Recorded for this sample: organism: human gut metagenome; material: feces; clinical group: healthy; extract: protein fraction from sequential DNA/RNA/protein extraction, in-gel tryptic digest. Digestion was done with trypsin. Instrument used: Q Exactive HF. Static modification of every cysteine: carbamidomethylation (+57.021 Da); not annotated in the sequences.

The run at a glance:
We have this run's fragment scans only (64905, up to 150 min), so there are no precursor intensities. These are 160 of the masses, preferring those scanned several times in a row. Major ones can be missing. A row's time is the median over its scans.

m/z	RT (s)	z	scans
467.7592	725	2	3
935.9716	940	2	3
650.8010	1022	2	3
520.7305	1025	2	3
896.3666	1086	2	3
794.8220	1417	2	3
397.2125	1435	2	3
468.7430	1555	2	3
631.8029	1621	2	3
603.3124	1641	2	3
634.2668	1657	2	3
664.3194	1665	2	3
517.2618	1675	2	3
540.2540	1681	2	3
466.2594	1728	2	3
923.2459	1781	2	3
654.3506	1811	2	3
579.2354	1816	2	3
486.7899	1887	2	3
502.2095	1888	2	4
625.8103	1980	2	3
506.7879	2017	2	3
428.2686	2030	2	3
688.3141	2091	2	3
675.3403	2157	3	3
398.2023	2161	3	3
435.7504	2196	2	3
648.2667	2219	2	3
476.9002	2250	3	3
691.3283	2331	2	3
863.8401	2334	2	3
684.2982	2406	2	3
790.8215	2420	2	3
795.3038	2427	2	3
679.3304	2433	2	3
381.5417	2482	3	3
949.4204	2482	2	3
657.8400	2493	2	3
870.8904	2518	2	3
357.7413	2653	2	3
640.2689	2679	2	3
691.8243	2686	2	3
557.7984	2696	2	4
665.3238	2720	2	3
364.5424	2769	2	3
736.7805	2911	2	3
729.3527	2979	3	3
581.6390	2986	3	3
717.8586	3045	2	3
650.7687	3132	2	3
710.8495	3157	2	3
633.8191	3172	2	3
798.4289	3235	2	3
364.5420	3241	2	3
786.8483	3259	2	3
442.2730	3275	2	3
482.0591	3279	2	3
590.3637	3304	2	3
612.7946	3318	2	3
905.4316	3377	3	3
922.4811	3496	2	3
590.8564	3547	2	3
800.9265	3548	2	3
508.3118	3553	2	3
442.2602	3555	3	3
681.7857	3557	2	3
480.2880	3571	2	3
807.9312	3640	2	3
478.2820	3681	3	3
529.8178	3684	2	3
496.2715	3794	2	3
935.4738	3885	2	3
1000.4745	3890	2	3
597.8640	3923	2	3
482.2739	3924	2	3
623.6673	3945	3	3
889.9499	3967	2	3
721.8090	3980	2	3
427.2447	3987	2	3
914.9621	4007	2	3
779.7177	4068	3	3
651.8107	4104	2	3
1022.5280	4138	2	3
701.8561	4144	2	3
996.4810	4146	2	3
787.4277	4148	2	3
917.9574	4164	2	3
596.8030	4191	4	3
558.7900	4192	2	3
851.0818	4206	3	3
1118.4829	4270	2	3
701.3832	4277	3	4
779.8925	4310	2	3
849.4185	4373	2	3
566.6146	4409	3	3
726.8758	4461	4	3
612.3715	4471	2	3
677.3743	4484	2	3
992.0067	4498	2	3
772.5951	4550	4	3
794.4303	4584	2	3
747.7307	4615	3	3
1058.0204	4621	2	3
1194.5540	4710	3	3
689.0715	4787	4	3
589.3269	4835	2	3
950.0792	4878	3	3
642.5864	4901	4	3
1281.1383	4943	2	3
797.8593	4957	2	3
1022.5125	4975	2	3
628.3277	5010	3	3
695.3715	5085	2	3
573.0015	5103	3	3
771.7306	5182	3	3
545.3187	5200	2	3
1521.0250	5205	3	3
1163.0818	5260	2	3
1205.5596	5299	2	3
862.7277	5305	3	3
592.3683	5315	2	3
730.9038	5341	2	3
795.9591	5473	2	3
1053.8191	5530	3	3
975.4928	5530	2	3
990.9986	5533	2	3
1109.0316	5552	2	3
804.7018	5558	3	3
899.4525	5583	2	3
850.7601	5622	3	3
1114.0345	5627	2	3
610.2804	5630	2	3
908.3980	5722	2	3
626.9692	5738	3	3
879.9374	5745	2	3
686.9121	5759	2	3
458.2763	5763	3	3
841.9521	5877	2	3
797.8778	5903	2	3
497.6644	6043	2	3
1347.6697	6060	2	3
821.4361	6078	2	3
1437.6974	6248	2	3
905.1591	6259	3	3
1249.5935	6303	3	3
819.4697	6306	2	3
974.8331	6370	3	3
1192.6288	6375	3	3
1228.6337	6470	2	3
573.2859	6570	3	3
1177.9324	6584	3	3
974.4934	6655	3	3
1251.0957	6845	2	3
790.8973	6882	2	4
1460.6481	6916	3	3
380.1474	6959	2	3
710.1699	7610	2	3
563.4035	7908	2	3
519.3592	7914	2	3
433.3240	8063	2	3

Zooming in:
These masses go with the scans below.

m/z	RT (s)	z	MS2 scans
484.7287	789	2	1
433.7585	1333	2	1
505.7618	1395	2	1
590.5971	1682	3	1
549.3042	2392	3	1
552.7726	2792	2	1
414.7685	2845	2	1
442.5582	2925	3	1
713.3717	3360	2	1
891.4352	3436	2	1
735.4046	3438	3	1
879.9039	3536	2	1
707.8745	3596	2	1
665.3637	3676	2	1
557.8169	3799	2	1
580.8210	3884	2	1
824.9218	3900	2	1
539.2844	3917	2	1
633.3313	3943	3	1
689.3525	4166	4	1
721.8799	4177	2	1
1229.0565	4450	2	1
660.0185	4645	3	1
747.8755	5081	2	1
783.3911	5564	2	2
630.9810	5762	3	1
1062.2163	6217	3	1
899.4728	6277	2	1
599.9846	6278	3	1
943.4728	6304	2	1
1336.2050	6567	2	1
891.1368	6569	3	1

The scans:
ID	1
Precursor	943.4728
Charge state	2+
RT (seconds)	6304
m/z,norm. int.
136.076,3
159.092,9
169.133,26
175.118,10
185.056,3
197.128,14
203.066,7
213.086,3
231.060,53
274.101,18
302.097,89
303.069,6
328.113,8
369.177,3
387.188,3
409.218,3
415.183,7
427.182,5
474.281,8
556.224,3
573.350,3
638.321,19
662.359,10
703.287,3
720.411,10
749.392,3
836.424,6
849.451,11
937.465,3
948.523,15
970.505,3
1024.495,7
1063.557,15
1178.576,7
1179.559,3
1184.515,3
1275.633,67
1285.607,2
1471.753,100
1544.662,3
Ranking:
1. DDAIPVPDDVEFVWLR, 0.99
Fragment assignments:
1471.753 → y12
302.097 → b3
1275.633 → y10
231.060 → b2
169.133 → internal-PV-CO
638.321 → y10^2
274.101 → a3
1063.557 → y8
948.523 → y7
197.128 → internal-PV
849.451 → y6
175.118 → y1
720.411 → y5
159.092 → Imm-W
474.281 → y3
328.113 → internal-PDD
203.066 → a2
1178.576 → y9
415.183 → b4
427.182 → internal-VPDD
573.350 → y4
387.188 → a4
703.287 → internal-PDDVEF
213.086 → internal-PD
556.224 → internal-PDDVE

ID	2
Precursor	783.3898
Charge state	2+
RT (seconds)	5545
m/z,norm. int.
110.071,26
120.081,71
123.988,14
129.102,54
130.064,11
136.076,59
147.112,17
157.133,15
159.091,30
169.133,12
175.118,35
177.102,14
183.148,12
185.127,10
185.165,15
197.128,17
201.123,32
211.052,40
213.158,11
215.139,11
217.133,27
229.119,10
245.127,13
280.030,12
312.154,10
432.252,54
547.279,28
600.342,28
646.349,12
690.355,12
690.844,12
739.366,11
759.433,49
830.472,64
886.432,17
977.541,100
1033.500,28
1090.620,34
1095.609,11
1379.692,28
Ranking:
1. GSDDTLFALVDGTVR, 0.90
Fragment assignments:
977.541 → y9
120.081 → Imm-F
830.472 → y8
432.252 → y4
759.433 → y7
175.118 → y1
1090.620 → y10
201.123 → internal-TV
547.279 → y5
197.128 → internal-TL-H2O
185.165 → internal-LV-CO
157.133 → internal-AL-CO
646.349 → y6
213.158 → internal-LV
215.139 → internal-TL
185.127 → internal-AL

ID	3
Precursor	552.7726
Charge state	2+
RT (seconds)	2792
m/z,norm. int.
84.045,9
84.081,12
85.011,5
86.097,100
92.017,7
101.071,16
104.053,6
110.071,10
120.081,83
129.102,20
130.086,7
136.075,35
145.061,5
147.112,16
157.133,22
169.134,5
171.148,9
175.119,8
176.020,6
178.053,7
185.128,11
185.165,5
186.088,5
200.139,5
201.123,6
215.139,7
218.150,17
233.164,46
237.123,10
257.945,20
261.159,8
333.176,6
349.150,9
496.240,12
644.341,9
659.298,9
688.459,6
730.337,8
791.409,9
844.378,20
Ranking:
1. FLNAYYDAK, 0.99
Fragment assignments:
86.097 → Imm-L/I
120.081 → Imm-F
233.164 → a2
136.075 → Imm-Y
129.102 → y1-H2O
844.378 → y7
218.150 → y2
147.112 → y1
496.240 → y4
84.081 → Imm-K-NH3
659.298 → y5
349.150 → internal-NAY
261.159 → b2
730.337 → y6
130.086 → y1-NH3
333.176 → y3
201.123 → y2-NH3
200.139 → y2-H2O
186.088 → internal-NA

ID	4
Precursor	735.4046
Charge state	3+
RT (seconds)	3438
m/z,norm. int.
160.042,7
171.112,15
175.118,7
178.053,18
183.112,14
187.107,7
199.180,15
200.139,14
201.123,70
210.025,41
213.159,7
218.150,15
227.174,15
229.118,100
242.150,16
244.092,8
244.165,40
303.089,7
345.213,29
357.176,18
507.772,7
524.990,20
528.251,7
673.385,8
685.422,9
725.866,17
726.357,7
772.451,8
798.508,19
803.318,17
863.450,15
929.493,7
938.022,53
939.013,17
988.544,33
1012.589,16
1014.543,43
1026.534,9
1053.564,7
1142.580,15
Ranking:
1. VETPARPANQQDVIQLVTPK, 0.90
Fragment assignments:
229.118 → b2
201.123 → a2
938.022 → y17^2
244.165 → y2
988.544 → y18^2
345.213 → y3
798.508 → y7
242.150 → internal-IQ
685.422 → y6
244.092 → internal-QD
213.159 → internal-VI

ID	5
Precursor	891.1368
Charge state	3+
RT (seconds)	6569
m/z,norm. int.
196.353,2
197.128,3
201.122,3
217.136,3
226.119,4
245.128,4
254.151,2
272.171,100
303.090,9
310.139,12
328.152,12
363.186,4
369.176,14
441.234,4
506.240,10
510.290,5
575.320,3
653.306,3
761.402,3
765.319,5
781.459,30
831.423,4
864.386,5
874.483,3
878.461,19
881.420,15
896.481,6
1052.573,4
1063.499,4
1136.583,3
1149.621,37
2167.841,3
Ranking:
1. KIPYFDFEVPTALPGVDPAILDPR via the M+1 peak, 0.60
Fragment assignments:
272.171 → y2
1149.621 → y11
781.459 → y7
369.176 → internal-PGVD
896.481 → y8
510.290 → internal-PAILD
1052.573 → y10
761.402 → b13^2
575.320 → y11^2
197.128 → internal-VP
254.151 → internal-PGV

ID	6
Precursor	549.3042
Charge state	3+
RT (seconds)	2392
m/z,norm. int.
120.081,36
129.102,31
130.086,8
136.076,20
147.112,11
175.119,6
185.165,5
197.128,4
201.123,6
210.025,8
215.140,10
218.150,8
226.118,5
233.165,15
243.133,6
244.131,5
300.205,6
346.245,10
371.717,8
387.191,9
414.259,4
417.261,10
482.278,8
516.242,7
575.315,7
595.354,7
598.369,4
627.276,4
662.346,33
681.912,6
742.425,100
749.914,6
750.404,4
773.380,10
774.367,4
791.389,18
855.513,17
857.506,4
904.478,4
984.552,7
Ranking:
1. FLRPLDIESNDKAK, 0.99
Fragment assignments:
742.425 → b6
120.081 → Imm-F
662.346 → y6
129.102 → y1-H2O
791.389 → y7
855.513 → b7
233.165 → a2
147.112 → y1
773.380 → y7-H2O
215.140 → internal-IE-CO
417.261 → b3
346.245 → y3
387.191 → y7-H2O^2
371.717 → b6^2
218.150 → y2
130.086 → y1-NH3
984.552 → b8
575.315 → y5
201.123 → y2-NH3
749.914 → y13^2
243.133 → internal-IE
244.131 → internal-DK
774.367 → y7-NH3
904.478 → y8

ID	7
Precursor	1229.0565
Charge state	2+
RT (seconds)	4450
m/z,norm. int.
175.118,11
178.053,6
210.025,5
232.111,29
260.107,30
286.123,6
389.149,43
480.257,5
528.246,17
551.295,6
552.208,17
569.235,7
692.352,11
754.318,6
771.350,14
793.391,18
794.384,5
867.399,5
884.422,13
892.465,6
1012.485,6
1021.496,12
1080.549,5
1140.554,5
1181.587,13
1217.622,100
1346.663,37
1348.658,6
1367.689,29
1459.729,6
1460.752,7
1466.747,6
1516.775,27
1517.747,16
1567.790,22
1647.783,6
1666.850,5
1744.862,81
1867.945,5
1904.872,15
Ranking:
1. CVEYCPMGLEPVEVNQAYAAR via the M+1 peak, 0.99
Fragment assignments:
1217.622 → y11
1744.862 → y16
389.149 → b3
1346.663 → y12
260.107 → b2
232.111 → a2
1516.775 → y14
793.391 → y7
552.208 → b4
528.246 → internal-PMGLE
1904.872 → y17
1021.496 → y9
175.118 → y1
892.465 → y8
1459.729 → y13
286.123 → internal-PMG
551.295 → y5
480.257 → y4

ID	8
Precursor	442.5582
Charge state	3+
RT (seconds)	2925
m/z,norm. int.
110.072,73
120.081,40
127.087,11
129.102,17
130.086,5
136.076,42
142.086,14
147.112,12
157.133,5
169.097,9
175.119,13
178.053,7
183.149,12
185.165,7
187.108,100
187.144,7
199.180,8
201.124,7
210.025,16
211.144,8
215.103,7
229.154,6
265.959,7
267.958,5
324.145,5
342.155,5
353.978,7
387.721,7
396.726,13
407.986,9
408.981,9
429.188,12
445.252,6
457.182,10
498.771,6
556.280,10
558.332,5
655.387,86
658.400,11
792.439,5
Ranking:
1. DVDGFHPINVGR, 0.99
Fragment assignments:
187.108 → a2
655.387 → y6
110.072 → Imm-H
120.081 → Imm-F
175.119 → y1
396.726 → y7^2
183.149 → internal-PI-CO
457.182 → internal-DGFH
556.280 → y10^2
211.144 → internal-PI
215.103 → b2
445.252 → y4
498.771 → y9^2
342.155 → internal-GFH
792.439 → y7
558.332 → y5

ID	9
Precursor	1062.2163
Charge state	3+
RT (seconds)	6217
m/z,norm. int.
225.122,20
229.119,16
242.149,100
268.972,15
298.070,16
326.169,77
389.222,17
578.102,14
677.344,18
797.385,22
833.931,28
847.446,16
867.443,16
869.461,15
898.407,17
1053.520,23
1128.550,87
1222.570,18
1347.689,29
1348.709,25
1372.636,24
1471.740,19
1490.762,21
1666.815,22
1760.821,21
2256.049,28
Ranking:
1. IQFTPDLLPADVIGTMVYSQKDETFQVK via the M+1 peak, 0.60
Fragment assignments:
242.149 → b2
1128.550 → y20^2
326.169 → internal-PDL
1347.689 → y24^2
1760.821 → y15
225.122 → b2-NH3
1471.740 → y12
389.222 → b3
229.119 → internal-DL

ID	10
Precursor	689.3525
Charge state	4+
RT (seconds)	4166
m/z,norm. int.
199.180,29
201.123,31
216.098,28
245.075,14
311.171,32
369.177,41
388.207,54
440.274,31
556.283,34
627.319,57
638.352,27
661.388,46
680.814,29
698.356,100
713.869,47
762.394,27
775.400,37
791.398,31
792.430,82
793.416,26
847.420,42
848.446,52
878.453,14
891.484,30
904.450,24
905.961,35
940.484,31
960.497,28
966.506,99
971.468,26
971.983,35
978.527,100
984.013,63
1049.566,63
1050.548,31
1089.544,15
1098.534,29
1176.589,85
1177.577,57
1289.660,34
Ranking:
1. RAADAAAAIGEGLQAFCIPGSVADHRK via the M+2 peak, 0.85
2. RAADAAAAIGEGLQ[Deamidated]AFCIPGSVADHRK via the M+1 peak, 0.05
Fragment assignments, taking the likeliest candidate:
698.356 → b8
966.506 → y9
627.319 → b7
1289.660 → y26-H2O^2
556.283 → b6
440.274 → y3
971.468 → y18^2
793.416 → b9-H2O
878.453 → y16^2

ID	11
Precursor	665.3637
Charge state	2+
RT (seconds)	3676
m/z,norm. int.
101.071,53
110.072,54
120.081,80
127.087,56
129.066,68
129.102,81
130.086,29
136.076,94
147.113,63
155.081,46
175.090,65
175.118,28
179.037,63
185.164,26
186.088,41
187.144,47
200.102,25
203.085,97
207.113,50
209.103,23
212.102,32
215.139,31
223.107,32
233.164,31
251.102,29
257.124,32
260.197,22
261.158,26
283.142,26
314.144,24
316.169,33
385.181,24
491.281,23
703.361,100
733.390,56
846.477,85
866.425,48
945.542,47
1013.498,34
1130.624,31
Ranking:
1. GAAGGAVLCAELLK, 0.99
Fragment assignments:
846.477 → y7
129.102 → y1-H2O
129.066 → b2
147.113 → y1
733.390 → y6
101.071 → a2
945.542 → y8
186.088 → internal-AGG
257.124 → b4
1130.624 → y11
130.086 → y1-NH3
200.102 → b3
314.144 → b5
385.181 → b6
260.197 → y2

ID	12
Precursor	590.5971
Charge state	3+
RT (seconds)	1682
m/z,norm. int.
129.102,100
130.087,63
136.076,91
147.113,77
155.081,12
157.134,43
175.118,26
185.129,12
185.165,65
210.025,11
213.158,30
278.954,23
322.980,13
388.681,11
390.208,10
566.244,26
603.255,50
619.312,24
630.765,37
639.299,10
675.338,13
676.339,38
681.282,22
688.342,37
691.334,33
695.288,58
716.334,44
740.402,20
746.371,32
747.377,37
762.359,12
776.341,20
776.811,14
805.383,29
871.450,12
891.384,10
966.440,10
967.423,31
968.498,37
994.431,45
Ranking:
1. RMEEGIYDHEEYAK, 0.99
Fragment assignments:
129.102 → y1-H2O
136.076 → Imm-Y
147.113 → y1
130.087 → y1-NH3
695.288 → b11^2
603.255 → b5
994.431 → b8
716.334 → b6
630.765 → b10^2
688.342 → a6
566.244 → b9^2
776.811 → b12^2
388.681 → y6^2
891.384 → y7
639.299 → y5

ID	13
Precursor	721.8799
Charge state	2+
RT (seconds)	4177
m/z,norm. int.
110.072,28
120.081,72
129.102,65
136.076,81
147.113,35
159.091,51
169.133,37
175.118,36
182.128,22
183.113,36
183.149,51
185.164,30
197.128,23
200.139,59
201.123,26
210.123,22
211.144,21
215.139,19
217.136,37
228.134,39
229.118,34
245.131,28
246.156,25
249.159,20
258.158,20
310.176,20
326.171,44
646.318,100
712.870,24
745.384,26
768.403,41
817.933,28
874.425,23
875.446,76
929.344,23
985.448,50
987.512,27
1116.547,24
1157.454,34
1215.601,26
Ranking:
1. QVVEIQ[Deamidated]VPESWK, 0.99
Fragment assignments:
646.318 → y5
129.102 → y1-H2O
200.139 → a2
159.091 → Imm-W
326.171 → internal-Q[Deamidated]VP
228.134 → b2
147.113 → y1
987.512 → y8
745.384 → y6
712.870 → parent-H2O^2
1116.547 → y9
874.425 → y7
210.123 → b2-H2O
310.176 → b3-NH3

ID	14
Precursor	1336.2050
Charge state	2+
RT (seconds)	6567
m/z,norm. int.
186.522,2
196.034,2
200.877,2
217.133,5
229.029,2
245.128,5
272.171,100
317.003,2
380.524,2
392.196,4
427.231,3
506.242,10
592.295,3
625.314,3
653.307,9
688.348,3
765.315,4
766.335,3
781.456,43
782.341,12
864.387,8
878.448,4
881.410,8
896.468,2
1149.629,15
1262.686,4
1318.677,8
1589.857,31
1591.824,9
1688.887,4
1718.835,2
Ranking:
1. KIPYFDFEVPTALPGVDPAILDPR via the M+1 peak, 0.60
Fragment assignments:
272.171 → y2
781.456 → y7
1149.629 → y11
1262.686 → y12
896.468 → y8

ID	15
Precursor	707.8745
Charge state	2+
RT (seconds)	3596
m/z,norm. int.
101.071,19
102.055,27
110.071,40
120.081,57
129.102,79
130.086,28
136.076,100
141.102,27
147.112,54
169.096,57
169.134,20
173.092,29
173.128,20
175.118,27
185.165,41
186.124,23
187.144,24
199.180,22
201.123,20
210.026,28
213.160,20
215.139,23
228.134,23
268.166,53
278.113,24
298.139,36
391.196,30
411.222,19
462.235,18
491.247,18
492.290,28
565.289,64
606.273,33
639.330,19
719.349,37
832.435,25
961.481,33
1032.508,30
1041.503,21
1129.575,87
Ranking:
1. ATIPAELLDENTK, 0.99
Fragment assignments:
1129.575 → y10
129.102 → y1-H2O
565.289 → y10^2
147.112 → y1
268.166 → b3-H2O
719.349 → y6
298.139 → internal-PAE
961.481 → y8
606.273 → y5
1032.508 → y9
173.092 → b2
130.086 → y1-NH3
102.055 → Imm-E
832.435 → y7
639.330 → internal-PAELLD
411.222 → internal-IPAE
491.247 → y4

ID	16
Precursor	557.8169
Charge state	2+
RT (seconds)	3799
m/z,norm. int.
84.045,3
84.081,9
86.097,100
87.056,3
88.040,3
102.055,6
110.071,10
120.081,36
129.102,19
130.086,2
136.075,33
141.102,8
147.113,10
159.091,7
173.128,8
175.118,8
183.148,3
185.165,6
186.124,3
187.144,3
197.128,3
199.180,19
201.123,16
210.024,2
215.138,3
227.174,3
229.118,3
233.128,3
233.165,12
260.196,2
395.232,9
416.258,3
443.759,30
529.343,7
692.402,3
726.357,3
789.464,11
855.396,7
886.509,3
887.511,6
Ranking:
1. DIPPYIIAGR, 0.99
Fragment assignments:
86.097 → Imm-L/I
136.075 → Imm-Y
443.759 → y8^2
199.180 → internal-II-CO
201.123 → a2
789.464 → y7
395.232 → y7^2
175.118 → y1
529.343 → y5
692.402 → y6
886.509 → y8
88.040 → a1
227.174 → internal-II
229.118 → b2
416.258 → y4

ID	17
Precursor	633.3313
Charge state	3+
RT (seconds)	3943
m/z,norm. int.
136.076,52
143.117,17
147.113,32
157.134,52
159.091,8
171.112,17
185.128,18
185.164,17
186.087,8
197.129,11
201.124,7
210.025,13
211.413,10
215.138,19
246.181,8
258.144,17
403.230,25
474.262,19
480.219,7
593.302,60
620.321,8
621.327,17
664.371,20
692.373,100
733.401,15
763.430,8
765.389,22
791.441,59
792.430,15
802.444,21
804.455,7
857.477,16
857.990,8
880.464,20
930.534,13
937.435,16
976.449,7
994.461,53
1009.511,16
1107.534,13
Ranking:
1. HGIDGLVVIGGDGSFAGAQK, 0.99
Fragment assignments:
692.373 → b7
593.302 → b6
791.441 → b8
994.461 → y11
147.113 → y1
403.230 → y4
765.389 → y8
474.262 → y5
621.327 → y6
171.112 → internal-GI
143.117 → internal-GI-CO
258.144 → y2-NH3
937.435 → y10
1107.534 → y12
480.219 → b5
976.449 → y11-H2O

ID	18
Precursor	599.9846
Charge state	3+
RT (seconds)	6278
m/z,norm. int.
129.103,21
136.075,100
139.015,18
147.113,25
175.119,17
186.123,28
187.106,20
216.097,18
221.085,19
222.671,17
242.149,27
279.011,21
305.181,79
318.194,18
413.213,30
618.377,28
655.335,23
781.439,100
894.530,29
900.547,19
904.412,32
Ranking:
1. VGGGDSFGGGLIYSLLTGK, 0.90
Fragment assignments:
136.075 → Imm-Y
781.439 → y7
305.181 → y3
904.412 → b11
894.530 → y8
186.123 → a3
618.377 → y6
147.113 → y1
129.103 → a2
187.106 → y2-NH3

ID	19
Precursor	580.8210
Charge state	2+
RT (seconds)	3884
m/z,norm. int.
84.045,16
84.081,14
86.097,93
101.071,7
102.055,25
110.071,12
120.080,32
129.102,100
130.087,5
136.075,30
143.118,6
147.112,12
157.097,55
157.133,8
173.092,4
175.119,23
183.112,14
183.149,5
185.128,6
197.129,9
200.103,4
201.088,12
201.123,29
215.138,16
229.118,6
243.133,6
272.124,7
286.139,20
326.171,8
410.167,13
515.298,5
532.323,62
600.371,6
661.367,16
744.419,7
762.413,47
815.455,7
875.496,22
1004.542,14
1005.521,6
Ranking:
1. GVELSE[Methyl]PFLR, 0.45
Fragment assignments:
129.102 → a2
86.097 → Imm-L/I
532.323 → y4
157.097 → b2
762.413 → y6
120.080 → Imm-F
201.123 → internal-LS
102.055 → Imm-E
175.119 → y1
875.496 → y7
286.139 → b3
84.045 → Imm-E-H2O
215.138 → internal-EL-CO
1004.542 → y8
183.112 → internal-LS-H2O
243.133 → internal-EL
229.118 → internal-VE
515.298 → y4-NH3

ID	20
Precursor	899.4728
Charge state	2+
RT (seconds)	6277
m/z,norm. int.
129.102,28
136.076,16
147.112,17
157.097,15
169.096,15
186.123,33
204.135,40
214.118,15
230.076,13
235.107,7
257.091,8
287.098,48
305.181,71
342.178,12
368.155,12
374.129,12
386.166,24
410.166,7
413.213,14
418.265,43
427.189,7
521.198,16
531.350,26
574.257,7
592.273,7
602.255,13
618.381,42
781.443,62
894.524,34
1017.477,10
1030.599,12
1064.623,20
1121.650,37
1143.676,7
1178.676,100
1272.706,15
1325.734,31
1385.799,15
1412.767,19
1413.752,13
The same neutral mass as scan 18, at another charge and at about the same time. Recurring here: scan 18's y1, y3, y6, y7 and y8.
Ranking:
1. VGGGDSFGGGLIYSLLTGK, 0.99
Fragment assignments:
1178.676 → y12
305.181 → y3
781.443 → y7
287.098 → internal-GGGD
418.265 → y4
618.381 → y6
204.135 → y2
1121.650 → y11
894.524 → y8
186.123 → a3
1325.734 → y13
129.102 → a2
531.350 → y5
386.166 → b5
1064.623 → y10
1412.767 → y14
147.112 → y1
136.076 → Imm-Y
157.097 → b2
214.118 → b3
230.076 → internal-GGD
602.255 → b7-H2O
368.155 → b5-H2O
235.107 → internal-SF

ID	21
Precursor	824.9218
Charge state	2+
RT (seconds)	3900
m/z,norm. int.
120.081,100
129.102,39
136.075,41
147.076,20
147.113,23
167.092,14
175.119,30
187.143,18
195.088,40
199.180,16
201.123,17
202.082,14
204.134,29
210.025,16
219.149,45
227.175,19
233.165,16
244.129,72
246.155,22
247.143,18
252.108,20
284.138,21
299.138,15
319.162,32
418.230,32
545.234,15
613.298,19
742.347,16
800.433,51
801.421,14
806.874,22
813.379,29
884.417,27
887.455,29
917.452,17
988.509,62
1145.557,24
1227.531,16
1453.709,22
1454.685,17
Ranking:
1. VFSNNVTSPWVVDGK, 0.99
Fragment assignments:
120.081 → Imm-F
988.509 → y9
800.433 → y7
219.149 → a2
129.102 → y1-H2O
418.230 → y4
319.162 → y3
887.455 → y8
204.134 → y2
147.113 → y1
247.143 → b2
545.234 → b5-NH3

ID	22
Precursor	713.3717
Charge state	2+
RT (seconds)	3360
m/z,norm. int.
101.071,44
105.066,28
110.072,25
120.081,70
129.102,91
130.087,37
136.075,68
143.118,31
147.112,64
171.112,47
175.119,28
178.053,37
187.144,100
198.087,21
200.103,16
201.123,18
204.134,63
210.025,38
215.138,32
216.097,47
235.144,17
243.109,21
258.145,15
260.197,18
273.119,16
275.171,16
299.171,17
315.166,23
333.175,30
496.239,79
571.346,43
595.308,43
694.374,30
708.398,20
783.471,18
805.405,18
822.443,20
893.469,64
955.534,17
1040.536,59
Ranking:
1. LGSQFAQVVYEGK, 0.99
Fragment assignments:
129.102 → y1-H2O
496.239 → y4
120.081 → Imm-F
136.075 → Imm-Y
147.112 → y1
893.469 → y8
204.134 → y2
1040.536 → y9
216.097 → internal-SQ
171.112 → b2
101.071 → Imm-Q
595.308 → y5
130.087 → y1-NH3
143.118 → a2
333.175 → y3
694.374 → y6
315.166 → y3-H2O
198.087 → internal-SQ-H2O
822.443 → y7
805.405 → y7-NH3
299.171 → internal-AQV
200.103 → internal-AQ
273.119 → internal-GSQ
258.145 → b3

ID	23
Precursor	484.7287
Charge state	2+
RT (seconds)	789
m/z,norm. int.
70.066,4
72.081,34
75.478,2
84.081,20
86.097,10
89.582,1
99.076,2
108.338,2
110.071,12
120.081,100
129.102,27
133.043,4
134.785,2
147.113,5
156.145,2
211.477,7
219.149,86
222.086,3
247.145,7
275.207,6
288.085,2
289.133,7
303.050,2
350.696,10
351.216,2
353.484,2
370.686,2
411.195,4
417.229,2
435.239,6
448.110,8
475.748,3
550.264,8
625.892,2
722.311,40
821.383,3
Ranking:
1. FVGDDCKK, 0.99
Fragment assignments:
120.081 → Imm-F
219.149 → a2
722.311 → y6
72.081 → Imm-V
129.102 → y1-H2O
84.081 → Imm-K-NH3
550.264 → y4
448.110 → internal-GDDC
247.145 → b2
289.133 → internal-CK
275.207 → y2
435.239 → y3
147.113 → y1
133.043 → Imm-C(cam)
411.195 → y7^2
821.383 → y7
417.229 → y3-H2O
288.085 → internal-GDD

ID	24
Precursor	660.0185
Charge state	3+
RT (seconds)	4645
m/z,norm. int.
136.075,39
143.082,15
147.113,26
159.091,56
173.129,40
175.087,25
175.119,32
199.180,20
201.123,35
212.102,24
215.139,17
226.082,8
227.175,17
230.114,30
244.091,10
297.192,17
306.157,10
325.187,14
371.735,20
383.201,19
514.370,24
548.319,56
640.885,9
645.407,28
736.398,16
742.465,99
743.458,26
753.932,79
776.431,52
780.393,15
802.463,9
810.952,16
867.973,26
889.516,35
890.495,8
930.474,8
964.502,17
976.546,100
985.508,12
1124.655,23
Ranking:
1. ENNNPERPVWPMIILR, 0.99
Fragment assignments:
742.465 → y6
753.932 → y12^2
159.091 → Imm-W
175.119 → y1
645.407 → y5
867.973 → y14^2
514.370 → y4
1124.655 → y9
371.735 → y6^2
383.201 → internal-PER
810.952 → y13^2
244.091 → b2
640.885 → y10^2
226.082 → b2-H2O

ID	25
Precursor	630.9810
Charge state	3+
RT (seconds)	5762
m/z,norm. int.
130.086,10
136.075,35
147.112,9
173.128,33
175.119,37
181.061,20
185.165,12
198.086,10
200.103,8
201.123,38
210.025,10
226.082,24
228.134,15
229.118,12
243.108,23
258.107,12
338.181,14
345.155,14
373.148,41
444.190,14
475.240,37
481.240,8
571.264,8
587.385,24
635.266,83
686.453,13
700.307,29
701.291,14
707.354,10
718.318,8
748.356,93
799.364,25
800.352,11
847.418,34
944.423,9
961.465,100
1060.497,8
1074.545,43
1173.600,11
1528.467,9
Ranking:
1. QNFAQEVINVICHYR, 0.99
Fragment assignments:
961.465 → y7
748.356 → y5
635.266 → y4
1074.545 → y8
373.148 → b3-NH3
201.123 → internal-EV-CO
175.119 → y1
475.240 → y3
136.075 → Imm-Y
847.418 → y6
700.307 → b6-H2O
799.364 → b7-H2O
226.082 → b2-NH3
243.108 → b2
228.134 → internal-IN
701.291 → b6-NH3
444.190 → b4-NH3
338.181 → y2
258.107 → internal-QE
229.118 → internal-EV
1173.600 → y9
800.352 → b7-NH3
707.354 → y11-NH3^2
944.423 → y7-NH3
718.318 → b6
571.264 → b5-H2O
200.103 → internal-AQ
481.240 → y7^2

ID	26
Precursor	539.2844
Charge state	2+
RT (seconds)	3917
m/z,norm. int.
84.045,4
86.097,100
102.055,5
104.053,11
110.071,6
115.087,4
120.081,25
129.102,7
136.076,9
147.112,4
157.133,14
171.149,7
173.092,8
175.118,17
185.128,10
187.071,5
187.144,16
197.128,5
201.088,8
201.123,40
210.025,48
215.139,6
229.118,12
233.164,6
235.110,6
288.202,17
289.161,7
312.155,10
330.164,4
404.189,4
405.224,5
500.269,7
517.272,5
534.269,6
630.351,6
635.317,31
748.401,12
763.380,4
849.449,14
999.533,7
Ranking:
1. DLTITEMVR, 0.99
Fragment assignments:
86.097 → Imm-L/I
201.123 → a2
635.317 → y5
175.118 → y1
187.144 → internal-LT-CO
849.449 → y7
748.401 → y6
229.118 → b2
104.053 → Imm-M
312.155 → b3-H2O
215.139 → internal-LT
534.269 → y4
102.055 → Imm-E
405.224 → y3
197.128 → internal-LT-H2O
330.164 → b3
84.045 → Imm-E-H2O

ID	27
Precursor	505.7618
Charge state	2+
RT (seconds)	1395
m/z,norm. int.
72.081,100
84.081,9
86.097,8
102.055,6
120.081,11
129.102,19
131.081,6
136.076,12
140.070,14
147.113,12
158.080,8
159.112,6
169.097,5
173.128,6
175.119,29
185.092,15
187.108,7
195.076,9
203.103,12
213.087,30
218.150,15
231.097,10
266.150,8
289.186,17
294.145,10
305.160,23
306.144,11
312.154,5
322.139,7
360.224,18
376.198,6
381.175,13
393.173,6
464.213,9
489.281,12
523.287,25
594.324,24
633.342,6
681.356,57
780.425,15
Ranking:
1. ETVSAYAAAK, 0.99
Fragment assignments:
72.081 → Imm-V
681.356 → y7
213.087 → b2-H2O
523.287 → y5
594.324 → y6
129.102 → y1-H2O
360.224 → y4
289.186 → y3
780.425 → y8
218.150 → y2
147.113 → y1
203.103 → a2
136.076 → Imm-Y
306.144 → internal-AYA
231.097 → b2
84.081 → Imm-K-NH3
187.108 → internal-VS
322.139 → internal-SAY
393.173 → internal-SAYA
102.055 → a1
159.112 → internal-VS-CO
312.154 → b3-H2O
169.097 → internal-VS-H2O

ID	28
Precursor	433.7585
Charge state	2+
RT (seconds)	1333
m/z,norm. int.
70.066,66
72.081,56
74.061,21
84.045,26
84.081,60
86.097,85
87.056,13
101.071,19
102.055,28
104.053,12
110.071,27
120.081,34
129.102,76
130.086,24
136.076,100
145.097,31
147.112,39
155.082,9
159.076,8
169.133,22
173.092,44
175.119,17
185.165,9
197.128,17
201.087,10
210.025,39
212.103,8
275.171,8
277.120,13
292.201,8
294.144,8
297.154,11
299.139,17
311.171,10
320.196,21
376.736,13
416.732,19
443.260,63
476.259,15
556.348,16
Ranking:
1. NPVLPAQK, 0.99
Fragment assignments:
86.097 → Imm-L/I
129.102 → y1-H2O
70.066 → Imm-P
443.260 → y4
84.081 → Imm-K-NH3
72.081 → Imm-V
147.112 → y1
84.045 → Imm-Q-NH3
130.086 → y1-NH3
101.071 → Imm-Q
556.348 → y5
376.736 → y7^2
87.056 → a1
297.154 → internal-PAQ
311.171 → b3
275.171 → y2
294.144 → b3-NH3
212.103 → b2

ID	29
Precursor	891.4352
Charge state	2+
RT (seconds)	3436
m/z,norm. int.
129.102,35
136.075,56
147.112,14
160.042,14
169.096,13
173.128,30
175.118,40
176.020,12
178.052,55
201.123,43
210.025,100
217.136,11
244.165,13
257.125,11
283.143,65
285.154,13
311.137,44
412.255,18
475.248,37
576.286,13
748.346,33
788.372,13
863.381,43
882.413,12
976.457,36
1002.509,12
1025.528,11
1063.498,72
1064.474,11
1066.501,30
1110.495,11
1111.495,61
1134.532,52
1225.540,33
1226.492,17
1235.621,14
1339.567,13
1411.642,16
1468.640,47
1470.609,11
Ranking:
1. SIIGGGYASLDATNASER, 0.99
Fragment assignments:
1063.498 → y10
136.075 → Imm-Y
1134.532 → y11
1468.640 → y15
863.381 → y8
201.123 → b2
175.118 → y1
976.457 → y9
748.346 → y7
173.128 → a2
1411.642 → y14
285.154 → internal-IGGG

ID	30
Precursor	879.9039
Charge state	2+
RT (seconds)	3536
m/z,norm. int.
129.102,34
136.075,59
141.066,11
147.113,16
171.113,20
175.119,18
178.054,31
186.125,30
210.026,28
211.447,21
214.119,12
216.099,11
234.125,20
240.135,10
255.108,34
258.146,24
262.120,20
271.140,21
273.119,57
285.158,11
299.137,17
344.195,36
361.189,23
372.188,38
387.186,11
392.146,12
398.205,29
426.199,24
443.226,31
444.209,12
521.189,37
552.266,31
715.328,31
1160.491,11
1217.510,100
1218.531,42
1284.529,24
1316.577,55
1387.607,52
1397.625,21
Ranking:
1. GTNVAVGAENMYFEEK, 0.99
Fragment assignments:
1217.510 → y10
136.075 → Imm-Y
273.119 → b3
1316.577 → y11
1387.607 → y12
372.188 → b4
344.195 → a4
129.102 → y1-H2O
255.108 → b3-H2O
715.328 → y5
443.226 → b5
552.266 → y4
186.125 → internal-NV-CO
258.146 → y2-H2O
426.199 → b5-NH3
171.113 → internal-VA
147.113 → y1
214.119 → internal-NV
141.066 → b2-H2O
387.186 → y3-H2O
1160.491 → y9
216.099 → internal-TN

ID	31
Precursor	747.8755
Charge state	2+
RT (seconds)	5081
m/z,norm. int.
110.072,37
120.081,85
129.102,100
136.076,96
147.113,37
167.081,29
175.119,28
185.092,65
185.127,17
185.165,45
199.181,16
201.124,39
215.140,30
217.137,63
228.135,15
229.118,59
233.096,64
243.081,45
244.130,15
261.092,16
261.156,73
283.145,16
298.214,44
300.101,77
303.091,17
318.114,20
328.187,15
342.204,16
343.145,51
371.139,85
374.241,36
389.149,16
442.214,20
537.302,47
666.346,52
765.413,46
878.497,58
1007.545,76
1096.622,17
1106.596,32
Ranking:
1. EMGAVELVEYLNK, 0.90
Fragment assignments:
129.102 → y1-H2O
136.076 → Imm-Y
371.139 → b4-H2O
300.101 → b3-H2O
1007.545 → y8
261.156 → y2
233.096 → a2
229.118 → internal-VE
878.497 → y7
666.346 → y5
537.302 → y4
765.413 → y6
243.081 → b2-H2O
201.124 → internal-VE-CO
147.113 → y1
374.241 → y3
1106.596 → y9
318.114 → b3
389.149 → b4
342.204 → internal-VEL
261.092 → b2
228.135 → internal-LN
244.130 → y2-NH3

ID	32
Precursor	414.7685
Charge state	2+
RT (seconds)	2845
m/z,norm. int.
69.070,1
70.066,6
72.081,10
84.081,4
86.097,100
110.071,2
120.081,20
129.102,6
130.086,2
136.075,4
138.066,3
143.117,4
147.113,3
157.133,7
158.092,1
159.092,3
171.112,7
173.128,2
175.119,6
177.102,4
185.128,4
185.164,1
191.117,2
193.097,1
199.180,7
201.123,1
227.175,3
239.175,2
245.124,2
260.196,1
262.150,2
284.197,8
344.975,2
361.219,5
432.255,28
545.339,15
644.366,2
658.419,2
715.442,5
Ranking:
1. LGLIAVSR, 0.99
Fragment assignments:
86.097 → Imm-L/I
432.255 → y4
545.339 → y5
72.081 → Imm-V
284.197 → b3
199.180 → internal-LI-CO
171.112 → b2
157.133 → internal-IA-CO
175.119 → y1
361.219 → y3
715.442 → y7
143.117 → a2
185.128 → internal-IA
227.175 → internal-LI
245.124 → y2-NH3
658.419 → y6
262.150 → y2
158.092 → y1-NH3

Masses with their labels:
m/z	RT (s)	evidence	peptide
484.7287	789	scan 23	FVGDDCKK
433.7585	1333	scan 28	NPVLPAQK
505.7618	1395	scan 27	ETVSAYAAAK
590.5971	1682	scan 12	RMEEGIYDHEEYAK
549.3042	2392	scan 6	FLRPLDIESNDKAK
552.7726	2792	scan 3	FLNAYYDAK
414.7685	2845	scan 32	LGLIAVSR
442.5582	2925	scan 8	DVDGFHPINVGR
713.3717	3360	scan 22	LGSQFAQVVYEGK
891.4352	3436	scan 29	SIIGGGYASLDATNASER
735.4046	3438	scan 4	VETPARPANQQDVIQLVTPK
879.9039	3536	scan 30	GTNVAVGAENMYFEEK
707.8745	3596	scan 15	ATIPAELLDENTK
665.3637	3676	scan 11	GAAGGAVLCAELLK
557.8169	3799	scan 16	DIPPYIIAGR
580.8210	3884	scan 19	GVELSE[Methyl]PFLR (only a guess)
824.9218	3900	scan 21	VFSNNVTSPWVVDGK
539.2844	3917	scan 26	DLTITEMVR
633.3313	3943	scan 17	HGIDGLVVIGGDGSFAGAQK
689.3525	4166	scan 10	RAADAAAAIGEGLQAFCIPGSVADHRK via the M+2 peak
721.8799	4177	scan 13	QVVEIQ[Deamidated]VPESWK
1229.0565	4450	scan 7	CVEYCPMGLEPVEVNQAYAAR via the M+1 peak
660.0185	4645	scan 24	ENNNPERPVWPMIILR
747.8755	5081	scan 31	EMGAVELVEYLNK
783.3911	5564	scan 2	GSDDTLFALVDGTVR
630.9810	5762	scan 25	QNFAQEVINVICHYR
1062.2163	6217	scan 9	IQFTPDLLPADVIGTMVYSQKDETFQVK via the M+1 peak (uncertain)
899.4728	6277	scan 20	VGGGDSFGGGLIYSLLTGK
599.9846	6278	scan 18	VGGGDSFGGGLIYSLLTGK
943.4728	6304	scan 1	DDAIPVPDDVEFVWLR
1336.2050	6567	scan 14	KIPYFDFEVPTALPGVDPAILDPR via the M+1 peak (uncertain)
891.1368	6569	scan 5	KIPYFDFEVPTALPGVDPAILDPR via the M+1 peak (uncertain)